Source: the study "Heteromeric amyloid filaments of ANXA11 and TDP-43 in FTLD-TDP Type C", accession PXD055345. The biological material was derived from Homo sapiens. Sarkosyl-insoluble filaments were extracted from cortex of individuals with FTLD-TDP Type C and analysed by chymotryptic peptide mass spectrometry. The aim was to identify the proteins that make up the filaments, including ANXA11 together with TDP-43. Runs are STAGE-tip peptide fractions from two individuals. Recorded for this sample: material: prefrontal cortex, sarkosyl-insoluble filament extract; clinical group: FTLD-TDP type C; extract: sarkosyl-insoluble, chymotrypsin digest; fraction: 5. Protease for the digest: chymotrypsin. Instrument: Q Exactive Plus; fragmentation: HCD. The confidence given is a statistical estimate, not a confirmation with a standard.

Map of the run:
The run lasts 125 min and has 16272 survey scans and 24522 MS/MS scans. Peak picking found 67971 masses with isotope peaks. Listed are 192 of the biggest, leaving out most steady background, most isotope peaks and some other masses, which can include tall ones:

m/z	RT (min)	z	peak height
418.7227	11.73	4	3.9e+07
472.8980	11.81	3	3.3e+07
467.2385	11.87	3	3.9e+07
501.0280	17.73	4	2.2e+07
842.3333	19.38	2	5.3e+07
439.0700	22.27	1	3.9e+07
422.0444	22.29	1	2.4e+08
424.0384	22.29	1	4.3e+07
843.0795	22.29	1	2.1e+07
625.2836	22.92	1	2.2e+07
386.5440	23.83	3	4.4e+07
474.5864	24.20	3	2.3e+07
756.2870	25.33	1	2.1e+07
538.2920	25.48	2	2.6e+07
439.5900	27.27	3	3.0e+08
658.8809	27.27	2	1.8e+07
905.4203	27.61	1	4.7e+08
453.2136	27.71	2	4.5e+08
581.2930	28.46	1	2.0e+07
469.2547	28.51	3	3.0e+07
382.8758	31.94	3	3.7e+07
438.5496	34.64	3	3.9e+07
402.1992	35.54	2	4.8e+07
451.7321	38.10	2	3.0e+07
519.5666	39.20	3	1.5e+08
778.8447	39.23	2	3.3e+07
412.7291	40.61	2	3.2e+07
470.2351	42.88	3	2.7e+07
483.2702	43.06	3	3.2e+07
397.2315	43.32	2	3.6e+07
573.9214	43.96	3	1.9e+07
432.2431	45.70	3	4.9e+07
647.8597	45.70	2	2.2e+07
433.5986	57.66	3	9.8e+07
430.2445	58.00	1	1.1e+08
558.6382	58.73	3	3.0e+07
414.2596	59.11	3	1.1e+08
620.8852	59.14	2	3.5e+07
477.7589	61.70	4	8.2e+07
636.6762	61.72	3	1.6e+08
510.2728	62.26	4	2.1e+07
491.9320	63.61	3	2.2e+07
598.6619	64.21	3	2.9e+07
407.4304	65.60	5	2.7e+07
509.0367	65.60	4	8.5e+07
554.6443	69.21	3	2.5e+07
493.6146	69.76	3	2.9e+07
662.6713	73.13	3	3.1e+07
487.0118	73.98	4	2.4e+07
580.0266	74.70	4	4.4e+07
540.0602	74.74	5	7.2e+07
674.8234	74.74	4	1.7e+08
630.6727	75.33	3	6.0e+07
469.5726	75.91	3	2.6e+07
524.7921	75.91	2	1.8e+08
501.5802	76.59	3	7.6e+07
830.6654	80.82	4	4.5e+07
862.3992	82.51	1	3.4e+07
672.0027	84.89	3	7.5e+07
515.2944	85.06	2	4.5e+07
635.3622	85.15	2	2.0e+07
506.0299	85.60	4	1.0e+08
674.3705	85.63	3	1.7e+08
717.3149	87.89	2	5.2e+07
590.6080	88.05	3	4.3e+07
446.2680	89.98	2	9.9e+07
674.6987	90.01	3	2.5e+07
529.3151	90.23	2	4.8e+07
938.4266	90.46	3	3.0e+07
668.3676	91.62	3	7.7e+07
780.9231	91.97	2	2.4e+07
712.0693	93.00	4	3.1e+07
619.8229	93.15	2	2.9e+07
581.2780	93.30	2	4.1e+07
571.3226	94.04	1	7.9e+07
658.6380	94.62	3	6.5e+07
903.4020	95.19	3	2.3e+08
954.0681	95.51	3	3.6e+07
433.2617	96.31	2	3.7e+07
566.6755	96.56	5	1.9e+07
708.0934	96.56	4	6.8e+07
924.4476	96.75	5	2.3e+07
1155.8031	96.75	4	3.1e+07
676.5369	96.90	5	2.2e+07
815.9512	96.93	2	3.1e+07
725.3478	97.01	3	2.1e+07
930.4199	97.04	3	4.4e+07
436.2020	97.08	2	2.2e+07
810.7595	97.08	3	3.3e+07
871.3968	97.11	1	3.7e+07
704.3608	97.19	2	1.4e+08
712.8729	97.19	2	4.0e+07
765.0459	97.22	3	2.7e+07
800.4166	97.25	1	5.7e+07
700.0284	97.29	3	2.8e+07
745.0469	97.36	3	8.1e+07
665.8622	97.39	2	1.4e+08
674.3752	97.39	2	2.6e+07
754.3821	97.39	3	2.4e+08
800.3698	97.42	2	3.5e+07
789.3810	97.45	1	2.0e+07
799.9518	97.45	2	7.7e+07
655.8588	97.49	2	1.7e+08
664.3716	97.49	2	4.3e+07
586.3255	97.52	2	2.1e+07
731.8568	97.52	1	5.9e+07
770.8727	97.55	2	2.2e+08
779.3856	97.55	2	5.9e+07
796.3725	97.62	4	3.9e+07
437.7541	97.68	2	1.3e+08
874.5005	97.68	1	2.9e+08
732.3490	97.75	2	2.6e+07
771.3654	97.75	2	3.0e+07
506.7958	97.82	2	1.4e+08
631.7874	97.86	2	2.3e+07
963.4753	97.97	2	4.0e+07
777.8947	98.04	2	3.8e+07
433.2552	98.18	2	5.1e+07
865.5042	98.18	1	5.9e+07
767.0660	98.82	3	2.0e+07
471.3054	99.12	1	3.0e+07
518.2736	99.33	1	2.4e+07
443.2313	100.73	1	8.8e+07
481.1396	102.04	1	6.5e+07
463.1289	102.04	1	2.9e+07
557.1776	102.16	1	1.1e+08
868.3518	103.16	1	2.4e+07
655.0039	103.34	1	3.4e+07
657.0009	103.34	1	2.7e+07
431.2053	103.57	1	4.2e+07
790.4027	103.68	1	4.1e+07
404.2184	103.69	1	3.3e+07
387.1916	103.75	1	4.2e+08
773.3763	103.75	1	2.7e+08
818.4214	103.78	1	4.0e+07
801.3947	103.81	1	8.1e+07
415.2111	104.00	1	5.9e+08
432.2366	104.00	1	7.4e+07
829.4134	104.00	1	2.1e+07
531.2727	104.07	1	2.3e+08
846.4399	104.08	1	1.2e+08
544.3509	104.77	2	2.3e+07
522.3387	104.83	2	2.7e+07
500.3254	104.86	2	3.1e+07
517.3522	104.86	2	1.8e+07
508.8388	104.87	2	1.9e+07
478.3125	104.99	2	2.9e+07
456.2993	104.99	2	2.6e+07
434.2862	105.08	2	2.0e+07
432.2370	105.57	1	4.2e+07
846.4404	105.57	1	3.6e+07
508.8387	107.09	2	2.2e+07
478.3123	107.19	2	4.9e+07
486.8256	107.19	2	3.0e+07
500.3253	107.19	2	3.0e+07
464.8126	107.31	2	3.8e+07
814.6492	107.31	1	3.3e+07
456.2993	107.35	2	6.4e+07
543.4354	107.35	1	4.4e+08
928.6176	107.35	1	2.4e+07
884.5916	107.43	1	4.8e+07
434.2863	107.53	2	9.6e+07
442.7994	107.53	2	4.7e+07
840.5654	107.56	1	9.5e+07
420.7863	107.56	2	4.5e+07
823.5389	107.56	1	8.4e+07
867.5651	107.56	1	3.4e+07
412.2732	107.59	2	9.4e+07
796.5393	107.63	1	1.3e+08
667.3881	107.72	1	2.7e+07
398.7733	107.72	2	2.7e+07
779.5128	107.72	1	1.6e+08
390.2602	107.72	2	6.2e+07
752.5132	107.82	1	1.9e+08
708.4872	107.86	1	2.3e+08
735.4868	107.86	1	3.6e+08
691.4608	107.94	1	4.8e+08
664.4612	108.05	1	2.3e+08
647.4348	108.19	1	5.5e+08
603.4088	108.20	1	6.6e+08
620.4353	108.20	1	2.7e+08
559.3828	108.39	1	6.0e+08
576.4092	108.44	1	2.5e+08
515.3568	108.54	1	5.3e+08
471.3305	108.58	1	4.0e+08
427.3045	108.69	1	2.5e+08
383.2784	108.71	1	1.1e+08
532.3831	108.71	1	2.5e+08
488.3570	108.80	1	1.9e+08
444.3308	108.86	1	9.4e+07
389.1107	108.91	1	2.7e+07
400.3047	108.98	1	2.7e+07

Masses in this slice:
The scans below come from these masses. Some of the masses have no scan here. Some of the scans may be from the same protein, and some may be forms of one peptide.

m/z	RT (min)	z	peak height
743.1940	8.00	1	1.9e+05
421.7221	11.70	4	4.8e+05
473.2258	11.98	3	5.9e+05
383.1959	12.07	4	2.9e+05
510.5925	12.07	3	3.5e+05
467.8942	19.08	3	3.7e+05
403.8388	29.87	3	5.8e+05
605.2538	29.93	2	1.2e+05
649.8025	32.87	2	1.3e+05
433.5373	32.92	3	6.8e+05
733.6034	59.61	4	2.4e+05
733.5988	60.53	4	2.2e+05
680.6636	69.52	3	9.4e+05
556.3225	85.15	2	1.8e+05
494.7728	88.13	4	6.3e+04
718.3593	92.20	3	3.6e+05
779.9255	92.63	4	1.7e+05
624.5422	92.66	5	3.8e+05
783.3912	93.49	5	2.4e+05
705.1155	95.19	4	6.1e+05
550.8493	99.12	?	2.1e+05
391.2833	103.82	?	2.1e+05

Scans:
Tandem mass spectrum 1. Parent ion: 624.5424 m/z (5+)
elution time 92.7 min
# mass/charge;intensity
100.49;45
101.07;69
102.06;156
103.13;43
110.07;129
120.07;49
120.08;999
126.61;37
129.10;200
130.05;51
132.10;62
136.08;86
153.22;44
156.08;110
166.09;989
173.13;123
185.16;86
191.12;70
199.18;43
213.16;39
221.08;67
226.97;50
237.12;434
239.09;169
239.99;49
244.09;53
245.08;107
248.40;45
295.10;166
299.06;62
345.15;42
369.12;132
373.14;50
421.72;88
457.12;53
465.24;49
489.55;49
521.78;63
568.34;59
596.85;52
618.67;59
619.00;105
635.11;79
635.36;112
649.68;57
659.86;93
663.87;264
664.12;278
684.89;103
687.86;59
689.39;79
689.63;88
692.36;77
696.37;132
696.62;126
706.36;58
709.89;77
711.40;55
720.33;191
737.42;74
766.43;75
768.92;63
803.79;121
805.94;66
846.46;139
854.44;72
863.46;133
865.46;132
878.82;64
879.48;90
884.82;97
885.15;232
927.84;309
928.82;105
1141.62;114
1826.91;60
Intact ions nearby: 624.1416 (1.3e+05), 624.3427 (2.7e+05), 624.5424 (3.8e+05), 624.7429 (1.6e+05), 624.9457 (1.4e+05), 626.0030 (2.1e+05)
Peak annotations:
m/z 166.09: y1 +F
m/z 237.12: y2 +A
m/z 465.24: y4 +EV
m/z 696.37: y12^2+
m/z 421.72: b7^2+
m/z 521.78: b9^2+ +SL
m/z 1141.62: b10 +V
m/z 635.36: b11^2+ +K
m/z 684.89: b12^2+ +V
m/z 863.46: b15^2+ +ELD
m/z 803.79: b21^3+
m/z 884.82: b23^3+ +QD
m/z 927.84: b24^3+ +E
m/z 687.86: y12-17^2+
m/z 185.16: int LV-28
m/z 213.16: int LV
m/z 244.09: int QD
m/z 245.08: int DE
m/z 373.14: int QDE
m/z 101.07: imm(Q)
m/z 102.06: imm(E)
m/z 120.08: imm(F)
m/z 885.15: b23^3+ iso1
Sequences that fit:
1) RKDIEEASLVKVELDKKVQSLQDEVAF via the M+2 peak [0.90]

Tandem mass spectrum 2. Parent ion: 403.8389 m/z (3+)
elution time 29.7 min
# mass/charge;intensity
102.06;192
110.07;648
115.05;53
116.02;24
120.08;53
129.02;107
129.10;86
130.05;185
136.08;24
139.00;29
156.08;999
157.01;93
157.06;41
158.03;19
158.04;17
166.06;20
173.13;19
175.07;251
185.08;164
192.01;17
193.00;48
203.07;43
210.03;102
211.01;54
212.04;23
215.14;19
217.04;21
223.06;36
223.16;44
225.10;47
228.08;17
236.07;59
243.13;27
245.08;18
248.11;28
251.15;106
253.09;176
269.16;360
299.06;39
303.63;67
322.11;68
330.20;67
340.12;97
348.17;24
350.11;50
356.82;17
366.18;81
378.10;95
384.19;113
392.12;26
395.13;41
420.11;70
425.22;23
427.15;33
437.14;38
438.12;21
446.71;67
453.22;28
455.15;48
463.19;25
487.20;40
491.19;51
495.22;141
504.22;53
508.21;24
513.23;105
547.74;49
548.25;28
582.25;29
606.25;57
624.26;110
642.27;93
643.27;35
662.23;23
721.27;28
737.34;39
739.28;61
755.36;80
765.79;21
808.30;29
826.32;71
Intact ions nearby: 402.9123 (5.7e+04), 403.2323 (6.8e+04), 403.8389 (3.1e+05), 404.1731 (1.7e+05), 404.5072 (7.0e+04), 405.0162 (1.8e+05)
Peak annotations:
m/z 156.08: y1 +H
m/z 269.16: y2 +I
m/z 384.19: y3 +D
m/z 513.23: y4 +E
m/z 642.27: y5 +E
m/z 755.36: y6 +L
m/z 446.71: y7^2+ +H
m/z 504.22: y8^2+ +D
m/z 547.74: y9^2+ +S
m/z 203.07: b2 +DS
m/z 455.15: b4 +DH
m/z 228.08: b4^2+
m/z 826.32: b7 +LEE
m/z 251.15: y2-18
m/z 366.18: y3-18
m/z 495.22: y4-18
m/z 248.11: y4-18^2+
m/z 624.26: y5-18
m/z 737.34: y6-18
m/z 437.14: b4-18
m/z 808.30: b7-18
m/z 175.07: a2
m/z 427.15: a4
m/z 215.14: int LE-28
m/z 225.10: int DH-28
m/z 243.13: int LE
m/z 245.08: int ED
m/z 253.09: int DH
m/z 322.11: int SDH-18
m/z 340.12: int SDH
m/z 102.06: imm(E)
m/z 110.07: imm(H)
Sequences that fit:
1) DSDHLEEDIH [0.99]

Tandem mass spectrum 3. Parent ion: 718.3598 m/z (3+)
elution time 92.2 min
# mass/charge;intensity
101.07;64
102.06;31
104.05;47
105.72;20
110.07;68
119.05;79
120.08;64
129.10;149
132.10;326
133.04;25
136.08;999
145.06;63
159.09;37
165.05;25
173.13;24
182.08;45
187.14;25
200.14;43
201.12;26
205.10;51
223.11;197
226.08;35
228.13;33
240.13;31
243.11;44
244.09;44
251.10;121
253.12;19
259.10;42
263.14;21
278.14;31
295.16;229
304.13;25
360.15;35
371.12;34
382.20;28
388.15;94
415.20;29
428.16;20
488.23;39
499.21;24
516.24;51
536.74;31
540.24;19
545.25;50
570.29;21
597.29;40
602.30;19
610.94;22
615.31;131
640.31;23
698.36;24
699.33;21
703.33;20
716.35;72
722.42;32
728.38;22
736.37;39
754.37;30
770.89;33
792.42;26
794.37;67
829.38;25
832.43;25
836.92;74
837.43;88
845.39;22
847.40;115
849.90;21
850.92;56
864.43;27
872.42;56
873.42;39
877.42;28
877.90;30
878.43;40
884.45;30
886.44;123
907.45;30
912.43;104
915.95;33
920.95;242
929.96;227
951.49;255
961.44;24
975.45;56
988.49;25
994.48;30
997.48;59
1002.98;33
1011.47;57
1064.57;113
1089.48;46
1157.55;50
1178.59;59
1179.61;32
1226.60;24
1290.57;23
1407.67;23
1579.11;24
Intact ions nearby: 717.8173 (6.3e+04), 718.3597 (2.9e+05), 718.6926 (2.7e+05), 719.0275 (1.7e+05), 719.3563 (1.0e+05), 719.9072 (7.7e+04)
Peak annotations:
m/z 132.10: y1 +L
m/z 295.16: y2 +Y
m/z 382.20: y3 +S
m/z 722.42: y6 +RLA
m/z 837.43: y7 +D
m/z 951.49: y8 +N
m/z 1064.57: y9 +L
m/z 1178.59: y10 +N
m/z 145.06: b2 +SG
m/z 259.10: b3 +N
m/z 388.15: b4 +E
m/z 516.24: b5 +K
m/z 615.31: b6 +V
m/z 716.35: b7 +T
m/z 847.40: b8 +M
m/z 975.45: b9 +Q
m/z 488.23: b9^2+
m/z 1089.48: b10 +N
m/z 545.25: b10^2+
m/z 794.37: b14^2+
m/z 850.92: b15^2+ +L
m/z 886.44: b16^2+ +A
m/z 929.96: b17^2+ +S
m/z 1011.47: b18^2+ +Y
m/z 371.12: b4-17
m/z 499.21: b5-17
m/z 597.29: b6-18
m/z 699.33: b7-17
m/z 829.38: b8-18
m/z 415.20: b8-18^2+
m/z 536.74: b10-17^2+
m/z 877.42: b16-18^2+
m/z 920.95: b17-18^2+
m/z 1002.98: b18-17^2+
m/z 360.15: a4
m/z 173.13: int VT-28
m/z 200.14: int NL-28
m/z 201.12: int VT
m/z 223.11: int SY-28
m/z 226.08: int NE-18
m/z 228.13: int NL
m/z 243.11: int QN
m/z 244.09: int NE
m/z 251.10: int SY
m/z 101.07: imm(Q)
m/z 102.06: imm(E)
m/z 104.05: imm(M)
m/z 136.08: imm(Y)
Sequences that fit:
1) SGNEKVTMQNLNDRLASYL [0.99]

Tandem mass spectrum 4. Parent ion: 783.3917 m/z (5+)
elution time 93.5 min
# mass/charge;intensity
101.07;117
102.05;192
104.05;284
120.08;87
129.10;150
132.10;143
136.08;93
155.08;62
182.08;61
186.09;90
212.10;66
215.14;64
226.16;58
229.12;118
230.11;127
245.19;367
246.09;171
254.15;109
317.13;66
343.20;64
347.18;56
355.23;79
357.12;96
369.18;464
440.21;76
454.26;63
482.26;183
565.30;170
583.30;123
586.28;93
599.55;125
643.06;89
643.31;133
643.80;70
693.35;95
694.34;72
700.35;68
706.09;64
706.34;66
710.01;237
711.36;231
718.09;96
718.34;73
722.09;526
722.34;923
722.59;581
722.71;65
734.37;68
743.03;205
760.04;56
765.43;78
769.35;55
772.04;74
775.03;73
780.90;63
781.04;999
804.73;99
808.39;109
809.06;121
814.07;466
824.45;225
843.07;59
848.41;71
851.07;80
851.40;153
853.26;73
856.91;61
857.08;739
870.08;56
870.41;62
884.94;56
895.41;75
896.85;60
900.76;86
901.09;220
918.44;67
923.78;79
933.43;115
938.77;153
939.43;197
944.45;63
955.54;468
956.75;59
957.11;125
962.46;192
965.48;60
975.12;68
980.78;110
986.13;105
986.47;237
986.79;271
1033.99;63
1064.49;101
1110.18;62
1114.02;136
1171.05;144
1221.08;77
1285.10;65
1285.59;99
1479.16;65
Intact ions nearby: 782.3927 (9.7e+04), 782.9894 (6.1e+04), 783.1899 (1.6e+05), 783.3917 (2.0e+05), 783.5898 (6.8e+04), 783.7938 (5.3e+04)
Peak annotations:
m/z 132.10: y1 +L
m/z 245.19: y2 +L
m/z 955.54: y9
m/z 129.10: b2^2+ +KK
m/z 895.41: b7
m/z 1285.59: b10 +M[+15.9949]KD
m/z 643.31: b10^2+
m/z 1064.49: b18^2+
m/z 710.01: b18^3+
m/z 1114.02: b19^2+ +V
m/z 743.03: b19^3+
m/z 1171.05: b20^2+ +N
m/z 781.04: b20^3+
m/z 814.07: b21^3+ +V
m/z 1285.10: b22^2+ +E
m/z 857.08: b22^3+
m/z 900.76: b23^3+ +M
m/z 938.77: b24^3+ +N
m/z 962.46: b25^3+ +A
m/z 986.13: b26^3+ +A
m/z 355.23: y3-18
m/z 254.15: int PGV
m/z 317.13: int MNA
m/z 343.20: int LTQ
m/z 369.18: int PGVD
m/z 482.26: int PGVDL
m/z 583.30: int PGVDLT
m/z 101.07: imm(Q)
m/z 102.05: imm(E)
m/z 104.05: imm(M)
m/z 901.09: b23^3+ iso1
Sequences that fit:
1) KKNHEEEM[+15.9949]KDLRNVSTGDVNVEMNAAPGVDLTQLL via the M+2 peak [0.80]

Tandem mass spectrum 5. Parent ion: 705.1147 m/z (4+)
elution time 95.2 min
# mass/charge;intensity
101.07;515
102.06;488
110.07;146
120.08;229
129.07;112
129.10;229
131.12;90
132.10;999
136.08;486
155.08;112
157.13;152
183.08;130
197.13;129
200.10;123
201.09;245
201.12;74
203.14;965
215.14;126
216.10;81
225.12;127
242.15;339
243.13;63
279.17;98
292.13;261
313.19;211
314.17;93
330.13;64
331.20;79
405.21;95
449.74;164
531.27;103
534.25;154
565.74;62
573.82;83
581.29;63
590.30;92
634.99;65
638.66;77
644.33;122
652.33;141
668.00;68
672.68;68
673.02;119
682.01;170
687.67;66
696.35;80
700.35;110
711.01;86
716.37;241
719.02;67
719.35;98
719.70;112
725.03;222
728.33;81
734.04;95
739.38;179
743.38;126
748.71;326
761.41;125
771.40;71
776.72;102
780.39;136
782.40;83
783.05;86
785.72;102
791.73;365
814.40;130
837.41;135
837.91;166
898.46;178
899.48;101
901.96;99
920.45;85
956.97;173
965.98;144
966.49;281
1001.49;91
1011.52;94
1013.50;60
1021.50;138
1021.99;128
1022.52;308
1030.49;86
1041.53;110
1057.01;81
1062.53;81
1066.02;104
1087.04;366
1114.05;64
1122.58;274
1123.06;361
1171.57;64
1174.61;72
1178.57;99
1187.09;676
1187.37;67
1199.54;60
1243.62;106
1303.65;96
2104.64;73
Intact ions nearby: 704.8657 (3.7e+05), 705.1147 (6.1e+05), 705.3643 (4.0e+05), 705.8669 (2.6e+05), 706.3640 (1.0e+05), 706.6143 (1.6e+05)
Peak annotations:
m/z 132.10: y1 +L
m/z 203.14: y2 +A
m/z 331.20: y3 +Q
m/z 129.07: b2 +AG
m/z 292.13: b3 +Y
m/z 405.21: b4 +I
m/z 534.25: b5 +E
m/z 761.41: b7 +KV
m/z 898.46: b8 +H
m/z 449.74: b8^2+
m/z 531.27: b9^2+ +Y
m/z 1174.61: b10 +L
m/z 1303.65: b11 +E
m/z 652.33: b11^2+
m/z 716.37: b12^2+ +Q
m/z 780.39: b13^2+ +Q
m/z 837.41: b14^2+ +N
m/z 965.98: b16^2+ +KE
m/z 644.33: b16^3+
m/z 1022.52: b17^2+ +I
m/z 682.01: b17^3+
m/z 1087.04: b18^2+ +E
m/z 725.03: b18^3+
m/z 1122.58: b19^2+ +A
m/z 748.71: b19^3+
m/z 1187.09: b20^2+ +E
m/z 791.73: b20^3+
m/z 1243.62: b21^2+ +I
m/z 313.19: y3-18
m/z 314.17: y3-17
m/z 956.97: b16-18^2+
m/z 1013.50: b17-18^2+
m/z 1114.05: b19-17^2+
m/z 1178.57: b20-17^2+
m/z 101.07: a2
m/z 700.35: precursor-18^4+
m/z 183.08: int EA-18
m/z 200.10: int QA
m/z 201.09: int EA
m/z 215.14: int IE-28
m/z 225.12: int IE-18
m/z 242.15: int IQ
m/z 243.13: int IE
m/z 330.13: int EAE
m/z 102.06: imm(E)
m/z 110.07: imm(H)
m/z 136.08: imm(Y)
m/z 837.91: b14^2+ iso1
m/z 966.49: b16^2+ iso1
Sequences that fit:
1) AGYIEKVHYLEQQNKEIEAEIQAL via the M+1 peak [0.99]

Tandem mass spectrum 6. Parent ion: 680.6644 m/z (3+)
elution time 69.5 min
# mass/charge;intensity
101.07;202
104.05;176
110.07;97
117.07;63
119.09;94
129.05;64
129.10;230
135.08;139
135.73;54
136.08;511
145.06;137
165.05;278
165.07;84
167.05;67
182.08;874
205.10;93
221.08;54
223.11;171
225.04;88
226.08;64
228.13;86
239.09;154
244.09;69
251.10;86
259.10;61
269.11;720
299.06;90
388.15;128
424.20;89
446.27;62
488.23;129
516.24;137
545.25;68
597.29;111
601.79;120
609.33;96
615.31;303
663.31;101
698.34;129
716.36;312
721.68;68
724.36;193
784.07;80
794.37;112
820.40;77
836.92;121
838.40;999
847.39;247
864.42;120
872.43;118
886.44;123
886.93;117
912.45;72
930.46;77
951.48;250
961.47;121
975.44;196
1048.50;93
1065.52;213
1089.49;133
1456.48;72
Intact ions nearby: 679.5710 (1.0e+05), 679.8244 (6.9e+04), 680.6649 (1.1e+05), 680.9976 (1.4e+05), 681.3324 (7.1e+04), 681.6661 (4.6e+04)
Relative to scan 3, this peptide measures about 113.09 Da lighter. The peaks in common include that scan's b7, b8, b9, b9^2+, b10, b10^2+, b14^2+ and b16^2+. Moved by the same mass: scan 3's y2 to 182.08 (y1 here), y3 to 269.11 (y2 here), y6 to 609.33 (y5 here), y7 to 724.36 (y6 here), y8 to 838.40 (y7 here).
Peak annotations:
m/z 182.08: y1 +Y
m/z 269.11: y2 +S
m/z 609.33: y5 +RLA
m/z 724.36: y6 +D
m/z 838.40: y7 +N
m/z 951.48: y8 +L
m/z 1065.52: y9 +N
m/z 597.29: y10^2+ +Q
m/z 145.06: b2 +SG
m/z 259.10: b3 +N
m/z 388.15: b4 +E
m/z 516.24: b5 +K
m/z 615.31: b6 +V
m/z 716.36: b7 +T
m/z 847.39: b8 +M
m/z 424.20: b8^2+
m/z 975.44: b9 +Q
m/z 488.23: b9^2+
m/z 1089.49: b10 +N
m/z 545.25: b10^2+
m/z 601.79: b11^2+ +L
m/z 794.37: b14^2+ +NDR
m/z 886.44: b16^2+ +LA
m/z 251.10: y2-18
m/z 820.40: y7-18
m/z 1048.50: y9-17
m/z 698.34: b7-18
m/z 117.07: a2
m/z 226.08: int NE-18
m/z 228.13: int NL
m/z 244.09: int NE
m/z 101.07: imm(Q)
m/z 104.05: imm(M)
m/z 136.08: imm(Y)
Sequences that fit:
1) SGNEKVTMQNLNDRLASY [0.99]

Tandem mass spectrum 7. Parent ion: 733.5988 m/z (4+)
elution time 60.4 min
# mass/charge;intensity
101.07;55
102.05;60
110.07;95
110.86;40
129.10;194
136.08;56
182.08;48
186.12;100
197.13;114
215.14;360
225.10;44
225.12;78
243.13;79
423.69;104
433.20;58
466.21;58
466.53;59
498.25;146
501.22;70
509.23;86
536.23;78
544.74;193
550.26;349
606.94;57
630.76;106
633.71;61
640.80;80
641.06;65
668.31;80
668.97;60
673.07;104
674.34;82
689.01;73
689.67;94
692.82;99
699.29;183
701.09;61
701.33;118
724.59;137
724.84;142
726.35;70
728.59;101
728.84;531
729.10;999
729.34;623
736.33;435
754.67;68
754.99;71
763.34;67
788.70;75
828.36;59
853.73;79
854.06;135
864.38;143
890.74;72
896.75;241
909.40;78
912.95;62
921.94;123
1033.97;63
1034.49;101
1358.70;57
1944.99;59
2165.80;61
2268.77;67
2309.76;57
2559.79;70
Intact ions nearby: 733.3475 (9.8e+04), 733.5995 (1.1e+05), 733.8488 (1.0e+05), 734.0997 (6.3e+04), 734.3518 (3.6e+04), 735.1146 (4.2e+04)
Peak annotations:
m/z 182.08: y1 +Y
m/z 550.26: y4 +PRD
m/z 736.33: y6 +GE
m/z 864.38: y7 +Q
m/z 501.22: y8^2+ +H
m/z 544.74: y9^2+ +S
m/z 630.76: y11^2+ +GN[+0.9840]
m/z 699.29: y12^2+ +H
m/z 466.53: y12^3+
m/z 763.34: y13^2+ +K
m/z 509.23: y13^3+
m/z 909.40: y15^2+ +YE
m/z 853.73: y21^3+
m/z 896.75: y22^3+ +E
m/z 701.09: y23^4+ +L
m/z 243.13: b2 +EL
m/z 921.94: b15^2+
m/z 689.67: b17^3+ +SH
m/z 423.69: y7-18^2+
m/z 536.23: y9-17^2+
m/z 225.12: b2-18
m/z 912.95: b15-18^2+
m/z 102.05: a1
m/z 215.14: a2
m/z 728.84: precursor-18^4+
m/z 729.10: precursor-17^4+
m/z 186.12: int GK
m/z 225.10: int SH
m/z 101.07: imm(Q)
m/z 110.07: imm(H)
m/z 136.08: imm(Y)
m/z 729.34: precursor-17^4+ iso1
m/z 854.06: y21^3+ iso1
Sequences that fit:
1) ELEGKIKEWYEKHGN[+0.9840]SHQGEPRDY via the M+1 peak [0.90]

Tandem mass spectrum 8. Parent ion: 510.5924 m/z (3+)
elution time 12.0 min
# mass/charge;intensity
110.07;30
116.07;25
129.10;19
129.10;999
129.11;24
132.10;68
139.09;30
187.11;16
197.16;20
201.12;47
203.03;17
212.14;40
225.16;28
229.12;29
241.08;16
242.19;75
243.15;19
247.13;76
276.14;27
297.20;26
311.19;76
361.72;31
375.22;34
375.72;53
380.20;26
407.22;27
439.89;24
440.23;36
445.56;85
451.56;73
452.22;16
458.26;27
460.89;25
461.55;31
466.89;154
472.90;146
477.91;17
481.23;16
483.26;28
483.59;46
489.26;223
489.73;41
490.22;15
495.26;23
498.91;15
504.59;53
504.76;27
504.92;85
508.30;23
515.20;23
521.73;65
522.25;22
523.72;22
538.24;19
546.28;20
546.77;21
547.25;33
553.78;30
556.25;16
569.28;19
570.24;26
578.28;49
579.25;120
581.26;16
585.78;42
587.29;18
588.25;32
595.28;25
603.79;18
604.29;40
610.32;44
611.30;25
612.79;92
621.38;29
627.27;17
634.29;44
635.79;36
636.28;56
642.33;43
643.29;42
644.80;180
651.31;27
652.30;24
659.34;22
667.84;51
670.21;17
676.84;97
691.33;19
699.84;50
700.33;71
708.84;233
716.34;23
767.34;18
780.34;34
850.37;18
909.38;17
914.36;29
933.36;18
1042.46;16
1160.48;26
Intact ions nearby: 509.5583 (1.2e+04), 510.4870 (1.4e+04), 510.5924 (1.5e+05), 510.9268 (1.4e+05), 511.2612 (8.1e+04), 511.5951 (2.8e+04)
Peak annotations:
m/z 132.10: y1 +L
m/z 247.13: y2 +D
m/z 375.22: y3 +K
m/z 522.25: y4 +M[+15.9949]
m/z 651.31: y5 +E
m/z 780.34: y6 +E
m/z 909.38: y7 +E
m/z 523.72: y8^2+ +H
m/z 1160.48: y9 +N
m/z 644.80: y10^2+ +K
m/z 708.84: y11^2+ +K
m/z 472.90: y11^3+
m/z 242.19: b2 +LK
m/z 621.38: b5 +KNH
m/z 311.19: b5^2+
m/z 375.72: b6^2+ +E
m/z 440.23: b7^2+ +E
m/z 504.76: b8^2+ +E
m/z 578.28: b9^2+ +M[+15.9949]
m/z 642.33: b10^2+ +K
m/z 699.84: b11^2+ +D
m/z 229.12: y2-18
m/z 458.26: y4-64
m/z 716.34: y6-64
m/z 612.79: y10-64^2+
m/z 635.79: y10-18^2+
m/z 636.28: y10-17^2+
m/z 676.84: y11-64^2+
m/z 700.33: y11-17^2+
m/z 225.16: b2-17
m/z 569.28: b9-18^2+
m/z 691.33: b11-17^2+
m/z 489.26: precursor-64^3+
m/z 504.59: precursor-18^3+
m/z 504.92: precursor-17^3+
m/z 380.20: int KNH
m/z 508.30: int KKNH
m/z 110.07: imm(H)
Sequences that fit:
1) LKKNHEEEM[+15.9949]KDL [0.99]

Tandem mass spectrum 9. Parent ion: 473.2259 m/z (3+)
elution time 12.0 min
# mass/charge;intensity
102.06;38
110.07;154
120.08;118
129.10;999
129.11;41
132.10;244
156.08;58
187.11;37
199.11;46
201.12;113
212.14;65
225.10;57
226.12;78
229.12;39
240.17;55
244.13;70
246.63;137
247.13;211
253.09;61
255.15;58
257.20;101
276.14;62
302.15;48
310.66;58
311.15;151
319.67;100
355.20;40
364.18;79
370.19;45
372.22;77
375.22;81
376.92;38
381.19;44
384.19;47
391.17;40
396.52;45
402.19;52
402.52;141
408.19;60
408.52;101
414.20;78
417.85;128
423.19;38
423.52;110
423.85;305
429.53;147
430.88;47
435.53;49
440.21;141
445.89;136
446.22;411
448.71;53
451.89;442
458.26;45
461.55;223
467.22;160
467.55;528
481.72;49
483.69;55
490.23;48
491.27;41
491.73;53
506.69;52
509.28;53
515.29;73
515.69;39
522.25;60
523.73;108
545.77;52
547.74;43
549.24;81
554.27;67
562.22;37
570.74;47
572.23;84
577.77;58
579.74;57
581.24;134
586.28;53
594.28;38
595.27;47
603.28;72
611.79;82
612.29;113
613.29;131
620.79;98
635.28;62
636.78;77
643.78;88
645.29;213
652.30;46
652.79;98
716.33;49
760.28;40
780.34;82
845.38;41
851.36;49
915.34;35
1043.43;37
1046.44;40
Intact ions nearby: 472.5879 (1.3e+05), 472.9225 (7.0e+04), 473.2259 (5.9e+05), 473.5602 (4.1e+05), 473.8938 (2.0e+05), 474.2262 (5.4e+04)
Compared with scan 8, this peptide measures about 112.10 Da lighter. Shared peaks include scan 8's y1, y2, y3, y4, y6 and y8^2+. Shifted by that mass, divided by the ion's charge: that scan's b5 to 509.28 (b4 here), b5^2+ to 255.15 (b4^2+ here), b6^2+ to 319.67 (b5^2+ here), b7^2+ to 384.19 (b6^2+ here), b8^2+ to 448.71 (b7^2+ here).
Peak annotations:
m/z 132.10: y1 +L
m/z 247.13: y2 +D
m/z 375.22: y3 +K
m/z 522.25: y4 +M[+15.9949]
m/z 780.34: y6 +EE
m/z 1046.44: y8 +HE
m/z 523.73: y8^2+
m/z 581.24: y9^2+ +N[+0.9840]
m/z 645.29: y10^2+ +K
m/z 257.20: b2 +KK
m/z 129.10: b2^2+
m/z 372.22: b3 +N[+0.9840]
m/z 509.28: b4 +H
m/z 255.15: b4^2+
m/z 319.67: b5^2+ +E
m/z 384.19: b6^2+ +E
m/z 448.71: b7^2+ +E
m/z 1043.43: b8 +M[+15.9949]
m/z 586.28: b9^2+ +K
m/z 643.78: b10^2+ +D
m/z 229.12: y2-18
m/z 458.26: y4-64
m/z 491.73: y8-64^2+
m/z 549.24: y9-64^2+
m/z 572.23: y9-18^2+
m/z 613.29: y10-64^2+
m/z 636.78: y10-17^2+
m/z 240.17: b2-17
m/z 355.20: b3-17
m/z 491.27: b4-18
m/z 246.63: b4-17^2+
m/z 310.66: b5-18^2+
m/z 311.15: b5-17^2+
m/z 577.77: b9-17^2+
m/z 635.28: b10-17^2+
m/z 451.89: precursor-64^3+
m/z 467.22: precursor-18^3+
m/z 467.55: precursor-17^3+
m/z 225.10: int N[+0.9840]H-28
m/z 244.13: int KN[+0.9840]
m/z 253.09: int N[+0.9840]H
m/z 276.14: int M[+15.9949]K
m/z 381.19: int KN[+0.9840]H
m/z 102.06: imm(E)
m/z 110.07: imm(H)
Sequences that fit:
1) KKN[+0.9840]HEEEM[+15.9949]KDL [0.99]

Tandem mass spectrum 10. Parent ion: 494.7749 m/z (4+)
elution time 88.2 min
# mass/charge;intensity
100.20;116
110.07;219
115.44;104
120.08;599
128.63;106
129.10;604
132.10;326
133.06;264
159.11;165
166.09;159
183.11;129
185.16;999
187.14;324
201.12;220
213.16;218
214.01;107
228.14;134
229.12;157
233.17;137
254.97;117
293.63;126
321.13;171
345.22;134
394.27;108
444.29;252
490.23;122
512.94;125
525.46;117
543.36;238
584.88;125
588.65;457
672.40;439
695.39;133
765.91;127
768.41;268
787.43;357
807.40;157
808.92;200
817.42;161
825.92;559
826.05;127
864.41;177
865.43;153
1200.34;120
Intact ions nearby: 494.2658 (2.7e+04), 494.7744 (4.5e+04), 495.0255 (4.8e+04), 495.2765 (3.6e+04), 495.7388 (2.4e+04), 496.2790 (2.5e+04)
Peak annotations:
m/z 132.10: y1 +L
m/z 345.22: y3 +GR
m/z 444.29: y4 +V
m/z 543.36: y5 +V
m/z 672.40: y6 +E
m/z 787.43: y7 +N[+0.9840]
m/z 768.41: y13^2+
m/z 825.92: y14^2+ +D
m/z 588.65: y15^3+ +I
m/z 213.16: b2 +LV
m/z 817.42: y14-17^2+
m/z 185.16: a2
m/z 201.12: int ID-28
m/z 229.12: int ID
m/z 120.08: imm(F)
Sequences that fit:
1) LVIDFDRTTKN[+0.9840]EVVGRL [0.98]

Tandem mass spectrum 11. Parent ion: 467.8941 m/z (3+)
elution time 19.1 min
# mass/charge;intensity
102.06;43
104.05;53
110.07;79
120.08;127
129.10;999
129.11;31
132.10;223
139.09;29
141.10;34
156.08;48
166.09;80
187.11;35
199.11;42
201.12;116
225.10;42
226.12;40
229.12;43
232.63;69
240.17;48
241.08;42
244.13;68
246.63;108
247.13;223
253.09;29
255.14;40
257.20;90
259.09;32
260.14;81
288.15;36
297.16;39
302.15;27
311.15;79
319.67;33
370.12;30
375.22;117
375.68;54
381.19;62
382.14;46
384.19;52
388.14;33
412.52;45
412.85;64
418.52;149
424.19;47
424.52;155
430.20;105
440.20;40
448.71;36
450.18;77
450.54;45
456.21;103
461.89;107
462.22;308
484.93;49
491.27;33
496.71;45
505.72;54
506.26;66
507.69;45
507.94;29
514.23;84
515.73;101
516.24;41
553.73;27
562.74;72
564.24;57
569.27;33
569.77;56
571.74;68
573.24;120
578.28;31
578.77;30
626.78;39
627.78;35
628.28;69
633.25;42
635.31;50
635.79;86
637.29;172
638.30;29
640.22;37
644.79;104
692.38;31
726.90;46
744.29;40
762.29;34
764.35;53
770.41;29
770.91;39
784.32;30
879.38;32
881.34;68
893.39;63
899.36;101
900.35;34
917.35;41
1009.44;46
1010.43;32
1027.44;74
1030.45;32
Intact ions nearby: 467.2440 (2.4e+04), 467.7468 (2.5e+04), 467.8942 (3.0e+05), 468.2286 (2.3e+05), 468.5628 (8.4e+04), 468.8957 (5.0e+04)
Against scan 9, this peptide measures about 16.00 Da lighter. Recurring here: that scan's b2^2+, b4^2+, b5^2+, b6^2+, b7^2+, y1, y2 and y3. Shifted by that mass, divided by the ion's charge: scan 9's b9^2+ to 578.28, b10^2+ to 635.79, y4 to 506.26, y6 to 764.35, y8 to 1030.45.
Peak annotations:
m/z 132.10: y1 +L
m/z 247.13: y2 +D
m/z 375.22: y3 +K
m/z 506.26: y4 +M
m/z 635.31: y5 +E
m/z 764.35: y6 +E
m/z 893.39: y7 +E
m/z 1030.45: y8 +H
m/z 515.73: y8^2+
m/z 573.24: y9^2+ +N[+0.9840]
m/z 637.29: y10^2+ +K
m/z 257.20: b2 +KK
m/z 129.10: b2^2+
m/z 255.14: b4^2+ +N[+0.9840]H
m/z 319.67: b5^2+ +E
m/z 384.19: b6^2+ +E
m/z 448.71: b7^2+ +E
m/z 514.23: b8^2+ +M
m/z 578.28: b9^2+ +K
m/z 635.79: b10^2+ +D
m/z 229.12: y2-18
m/z 564.24: y9-18^2+
m/z 628.28: y10-18^2+
m/z 240.17: b2-17
m/z 491.27: b4-18
m/z 246.63: b4-17^2+
m/z 311.15: b5-17^2+
m/z 375.68: b6-17^2+
m/z 879.38: b7-17
m/z 440.20: b7-17^2+
m/z 1009.44: b8-18
m/z 1010.43: b8-17
m/z 505.72: b8-17^2+
m/z 569.27: b9-18^2+
m/z 569.77: b9-17^2+
m/z 626.78: b10-18^2+
m/z 461.89: precursor-18^3+
m/z 462.22: precursor-17^3+
m/z 225.10: int N[+0.9840]H-28
m/z 241.08: int EE-18
m/z 244.13: int KN[+0.9840]
m/z 253.09: int N[+0.9840]H
m/z 259.09: int EE
m/z 260.14: int MK
m/z 370.12: int EEE-18
m/z 381.19: int KN[+0.9840]H
m/z 382.14: int N[+0.9840]HE
m/z 388.14: int EEE
m/z 102.06: imm(E)
m/z 104.05: imm(M)
m/z 110.07: imm(H)
Sequences that fit:
1) KKN[+0.9840]HEEEMKDL [0.99]

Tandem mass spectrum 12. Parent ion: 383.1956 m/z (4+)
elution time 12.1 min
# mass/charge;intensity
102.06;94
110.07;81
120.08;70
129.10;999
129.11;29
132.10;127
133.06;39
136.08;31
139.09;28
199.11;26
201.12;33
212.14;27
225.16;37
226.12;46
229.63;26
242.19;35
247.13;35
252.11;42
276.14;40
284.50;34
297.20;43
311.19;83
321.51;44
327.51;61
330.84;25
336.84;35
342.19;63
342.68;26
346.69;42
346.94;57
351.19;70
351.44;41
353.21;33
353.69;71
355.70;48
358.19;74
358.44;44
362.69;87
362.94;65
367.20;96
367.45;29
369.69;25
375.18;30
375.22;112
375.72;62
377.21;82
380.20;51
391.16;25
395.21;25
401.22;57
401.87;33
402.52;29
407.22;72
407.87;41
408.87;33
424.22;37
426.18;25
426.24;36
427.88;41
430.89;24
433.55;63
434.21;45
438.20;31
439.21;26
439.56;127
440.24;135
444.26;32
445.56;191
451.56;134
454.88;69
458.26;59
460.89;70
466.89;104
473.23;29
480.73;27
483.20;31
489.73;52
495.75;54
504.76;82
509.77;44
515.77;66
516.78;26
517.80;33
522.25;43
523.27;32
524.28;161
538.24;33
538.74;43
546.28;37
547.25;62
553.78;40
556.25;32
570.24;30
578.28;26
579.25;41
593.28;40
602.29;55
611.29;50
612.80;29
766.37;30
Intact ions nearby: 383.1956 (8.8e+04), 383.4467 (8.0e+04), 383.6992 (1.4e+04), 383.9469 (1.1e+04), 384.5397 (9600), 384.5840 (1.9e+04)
The same neutral mass as scan 8, at another charge and at about the same time. Shared peaks include that scan's b6^2+, b7^2+, b8^2+, b9^2+, y1, y2, y3 and y4.
Peak annotations:
m/z 132.10: y1 +L
m/z 247.13: y2 +D
m/z 375.22: y3 +K
m/z 522.25: y4 +M[+15.9949]
m/z 242.19: b2 +LK
m/z 311.19: b5^2+ +KNH
m/z 375.72: b6^2+ +E
m/z 440.24: b7^2+ +E
m/z 504.76: b8^2+ +E
m/z 336.84: b8^3+
m/z 578.28: b9^2+ +M[+15.9949]
m/z 466.89: b11^3+ +KD
m/z 225.16: b2-17
m/z 367.20: b6-17^2+
m/z 495.75: b8-18^2+
m/z 102.06: imm(E)
m/z 110.07: imm(H)
Sequences that fit:
1) LKKNHEEEM[+15.9949]KDL [0.99]

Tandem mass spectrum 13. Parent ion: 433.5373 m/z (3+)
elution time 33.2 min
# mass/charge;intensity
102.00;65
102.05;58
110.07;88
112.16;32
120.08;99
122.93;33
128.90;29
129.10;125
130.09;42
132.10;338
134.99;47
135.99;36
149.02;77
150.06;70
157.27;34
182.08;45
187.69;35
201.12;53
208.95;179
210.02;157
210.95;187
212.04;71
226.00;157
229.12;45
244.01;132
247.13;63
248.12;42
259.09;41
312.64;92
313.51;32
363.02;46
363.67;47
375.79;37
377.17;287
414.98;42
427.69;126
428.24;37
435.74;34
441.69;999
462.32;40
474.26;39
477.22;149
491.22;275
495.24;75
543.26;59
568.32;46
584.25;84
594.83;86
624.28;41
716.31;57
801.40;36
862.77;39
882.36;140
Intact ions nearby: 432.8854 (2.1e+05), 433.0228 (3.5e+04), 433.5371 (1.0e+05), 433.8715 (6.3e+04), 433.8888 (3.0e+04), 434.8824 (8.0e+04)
Peak annotations:
m/z 132.10: y1 +L
m/z 247.13: y2 +D
m/z 495.24: b4
m/z 248.12: b4^2+
m/z 624.28: b5 +E
m/z 312.64: b5^2+
m/z 377.17: b6^2+ +E
m/z 441.69: b7^2+ +E
m/z 491.22: b8^2+ +V
m/z 584.25: b10^2+ +AD
m/z 229.12: y2-18
m/z 259.09: int EE
m/z 102.05: imm(E)
m/z 110.07: imm(H)
Sequences that fit:
1) RSNHEEEVADL [0.99]

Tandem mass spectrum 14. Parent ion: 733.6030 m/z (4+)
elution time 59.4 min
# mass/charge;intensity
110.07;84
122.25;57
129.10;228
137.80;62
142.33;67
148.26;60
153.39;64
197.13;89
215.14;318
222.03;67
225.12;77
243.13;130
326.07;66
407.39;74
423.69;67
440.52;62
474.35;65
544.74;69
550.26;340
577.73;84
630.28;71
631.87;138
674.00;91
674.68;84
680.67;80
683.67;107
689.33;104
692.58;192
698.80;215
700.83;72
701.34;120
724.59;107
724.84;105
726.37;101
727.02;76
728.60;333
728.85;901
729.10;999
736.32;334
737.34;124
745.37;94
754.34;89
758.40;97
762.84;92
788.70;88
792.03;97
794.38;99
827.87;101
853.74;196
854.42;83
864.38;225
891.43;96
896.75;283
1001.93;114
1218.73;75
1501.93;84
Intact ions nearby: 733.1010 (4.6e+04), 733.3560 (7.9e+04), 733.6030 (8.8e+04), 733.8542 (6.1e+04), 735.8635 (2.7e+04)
Peak annotations:
m/z 550.26: y4
m/z 736.32: y6 +GE
m/z 864.38: y7 +Q
m/z 544.74: y9^2+ +SH
m/z 630.28: y11^2+ +GN
m/z 698.80: y12^2+ +H
m/z 762.84: y13^2+ +K
m/z 1001.93: y16^2+ +WYE
m/z 243.13: b2 +EL
m/z 689.33: b17^3+
m/z 423.69: y7-18^2+
m/z 754.34: y13-17^2+
m/z 225.12: b2-18
m/z 758.40: b12-18^2+
m/z 215.14: a2
m/z 728.60: precursor-18^4+
m/z 728.85: precursor-17^4+
m/z 110.07: imm(H)
m/z 729.10: precursor-17^4+ iso1
Sequences that fit:
1) ELEGKIKEWYEKHGNSHQGEPRDY via the M+2 peak [0.90]

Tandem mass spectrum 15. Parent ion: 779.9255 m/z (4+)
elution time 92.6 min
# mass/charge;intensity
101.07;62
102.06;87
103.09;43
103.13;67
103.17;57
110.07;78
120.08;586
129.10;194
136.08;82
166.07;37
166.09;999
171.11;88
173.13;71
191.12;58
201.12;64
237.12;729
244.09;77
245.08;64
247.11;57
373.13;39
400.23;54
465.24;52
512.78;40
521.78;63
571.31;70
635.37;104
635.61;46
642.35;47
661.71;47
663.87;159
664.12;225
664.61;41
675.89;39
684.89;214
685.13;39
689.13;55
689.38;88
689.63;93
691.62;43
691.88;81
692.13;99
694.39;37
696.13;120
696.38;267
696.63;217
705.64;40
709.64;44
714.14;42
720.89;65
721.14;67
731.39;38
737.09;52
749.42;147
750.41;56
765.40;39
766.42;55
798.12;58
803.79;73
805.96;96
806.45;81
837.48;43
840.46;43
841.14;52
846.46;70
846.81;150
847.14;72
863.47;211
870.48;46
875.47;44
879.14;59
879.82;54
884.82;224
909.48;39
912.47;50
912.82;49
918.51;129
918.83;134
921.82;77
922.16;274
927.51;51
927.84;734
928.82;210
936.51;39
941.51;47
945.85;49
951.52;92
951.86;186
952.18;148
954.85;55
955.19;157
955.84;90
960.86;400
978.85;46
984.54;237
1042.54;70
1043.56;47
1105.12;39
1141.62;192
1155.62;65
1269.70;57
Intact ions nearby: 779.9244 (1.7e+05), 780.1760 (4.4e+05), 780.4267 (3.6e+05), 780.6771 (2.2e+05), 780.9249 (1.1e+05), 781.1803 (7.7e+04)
Peak annotations:
m/z 166.09: y1 +F
m/z 237.12: y2 +A
m/z 465.24: y4 +EV
m/z 696.38: y12^2+
m/z 400.23: b3 +RKD
m/z 642.35: b5 +IE
m/z 1042.54: b9
m/z 521.78: b9^2+
m/z 1141.62: b10 +V
m/z 571.31: b10^2+
m/z 1269.70: b11 +K
m/z 635.37: b11^2+
m/z 684.89: b12^2+ +V
m/z 749.42: b13^2+ +E
m/z 805.96: b14^2+ +L
m/z 863.47: b15^2+ +D
m/z 927.51: b16^2+ +K
m/z 694.39: b18^3+ +KV
m/z 1105.12: b19^2+ +Q
m/z 737.09: b19^3+
m/z 803.79: b21^3+ +SL
m/z 884.82: b23^3+ +QD
m/z 927.84: b24^3+ +E
m/z 960.86: b25^3+ +V
m/z 984.54: b26^3+ +A
m/z 512.78: b9-18^2+
m/z 675.89: b12-18^2+
m/z 918.51: b16-18^2+
m/z 171.11: int VA
m/z 173.13: int SL-28
m/z 201.12: int SL
m/z 244.09: int QD
m/z 245.08: int DE
m/z 373.13: int QDE
m/z 101.07: imm(Q)
m/z 102.06: imm(E)
m/z 120.08: imm(F)
Sequences that fit:
1) RKDIEEASLVKVELDKKVQSLQDEVAF [0.98]

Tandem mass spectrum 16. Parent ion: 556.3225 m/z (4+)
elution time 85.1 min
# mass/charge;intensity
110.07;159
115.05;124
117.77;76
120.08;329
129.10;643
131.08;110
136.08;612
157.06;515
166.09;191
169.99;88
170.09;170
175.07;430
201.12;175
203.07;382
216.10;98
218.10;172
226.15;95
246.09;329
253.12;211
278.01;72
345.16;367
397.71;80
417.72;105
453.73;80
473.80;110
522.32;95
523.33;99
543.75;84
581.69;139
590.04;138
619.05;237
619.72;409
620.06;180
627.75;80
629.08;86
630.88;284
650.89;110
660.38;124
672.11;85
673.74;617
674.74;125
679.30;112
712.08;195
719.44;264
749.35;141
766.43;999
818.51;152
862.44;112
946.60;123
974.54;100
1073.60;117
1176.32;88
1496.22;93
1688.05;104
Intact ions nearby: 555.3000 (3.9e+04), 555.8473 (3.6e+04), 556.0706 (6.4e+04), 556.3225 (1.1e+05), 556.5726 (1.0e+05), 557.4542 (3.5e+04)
Peak annotations:
m/z 166.09: y1 +F
m/z 253.12: y2 +S
m/z 719.44: y6
m/z 818.51: y7 +V
m/z 946.60: y8 +K
m/z 473.80: y8^2+
m/z 523.33: y9^2+ +V
m/z 630.88: y11^2+ +SQ
m/z 581.69: y16^3+
m/z 673.74: y18^3+ +YI
m/z 712.08: y19^3+ +D
m/z 203.07: b2 +SD
m/z 749.35: b7
m/z 862.44: b8 +I
m/z 175.07: a2
m/z 120.08: imm(F)
m/z 136.08: imm(Y)
Sequences that fit:
1) SDYIRGGIVSQVKVPKKISF via the M+1 peak [0.99]

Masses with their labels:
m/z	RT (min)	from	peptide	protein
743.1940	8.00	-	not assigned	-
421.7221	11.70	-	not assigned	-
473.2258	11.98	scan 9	KKN[+0.9840]HEEEM[+15.9949]KDL	KRT10 (or a close relative), a contaminant
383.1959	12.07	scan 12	LKKNHEEEM[+15.9949]KDL	KRT10 (or a close relative), a contaminant
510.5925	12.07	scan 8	LKKNHEEEM[+15.9949]KDL	KRT10 (or a close relative), a contaminant
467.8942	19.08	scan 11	KKN[+0.9840]HEEEMKDL	KRT10 (or a close relative), a contaminant
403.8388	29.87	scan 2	DSDHLEEDIH	NEFM
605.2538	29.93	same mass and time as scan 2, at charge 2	DSDHLEEDIH	NEFM
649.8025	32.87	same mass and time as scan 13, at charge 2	RSNHEEEVADL	NEFM
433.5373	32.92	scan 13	RSNHEEEVADL	NEFM
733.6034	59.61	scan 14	ELEGKIKEWYEKHGNSHQGEPRDY via the M+2 peak	KRT10 (or a close relative), a contaminant
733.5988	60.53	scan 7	ELEGKIKEWYEKHGN[+0.9840]SHQGEPRDY via the M+1 peak	KRT10 (or a close relative), a contaminant
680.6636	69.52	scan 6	SGNEKVTMQNLNDRLASY	KRT10 (or a close relative), a contaminant
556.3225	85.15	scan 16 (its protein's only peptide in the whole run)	SDYIRGGIVSQVKVPKKISF via the M+1 peak	UBA1 (rests on one peptide)
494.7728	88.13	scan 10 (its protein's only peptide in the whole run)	LVIDFDRTTKN[+0.9840]EVVGRL	SYT11 (rests on one peptide)
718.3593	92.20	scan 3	SGNEKVTMQNLNDRLASYL	KRT10 (or a close relative), a contaminant
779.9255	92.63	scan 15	RKDIEEASLVKVELDKKVQSLQDEVAF	NEFM
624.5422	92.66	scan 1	RKDIEEASLVKVELDKKVQSLQDEVAF via the M+2 peak	NEFM
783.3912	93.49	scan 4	KKNHEEEM[+15.9949]KDLRNVSTGDVNVEMNAAPGVDLTQLL via the M+2 peak (uncertain)	KRT10 (or a close relative), a contaminant, if the peptide is right
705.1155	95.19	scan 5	AGYIEKVHYLEQQNKEIEAEIQAL via the M+1 peak	NEFM
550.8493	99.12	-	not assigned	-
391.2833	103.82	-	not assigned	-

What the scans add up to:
- Scans 1, 2, 5, 13 and 15: 4 peptides of Neurofilament medium polypeptide (NEFM, P07197). These scans cover residues 113-136, 174-183, 207-233 and 235-245 of its 916 residues.
- Scans 3, 6, 7, 8, 9, 11, 12 and 14: 5 peptides of Keratin, type I cytoskeletal 10 (KRT10, P13645), a common contaminant. These scans cover residues 143-161, 173-196 and 283-294 of its 584 residues. 2 of the peptides could also come from a close relative. Scan 4 may belong here too.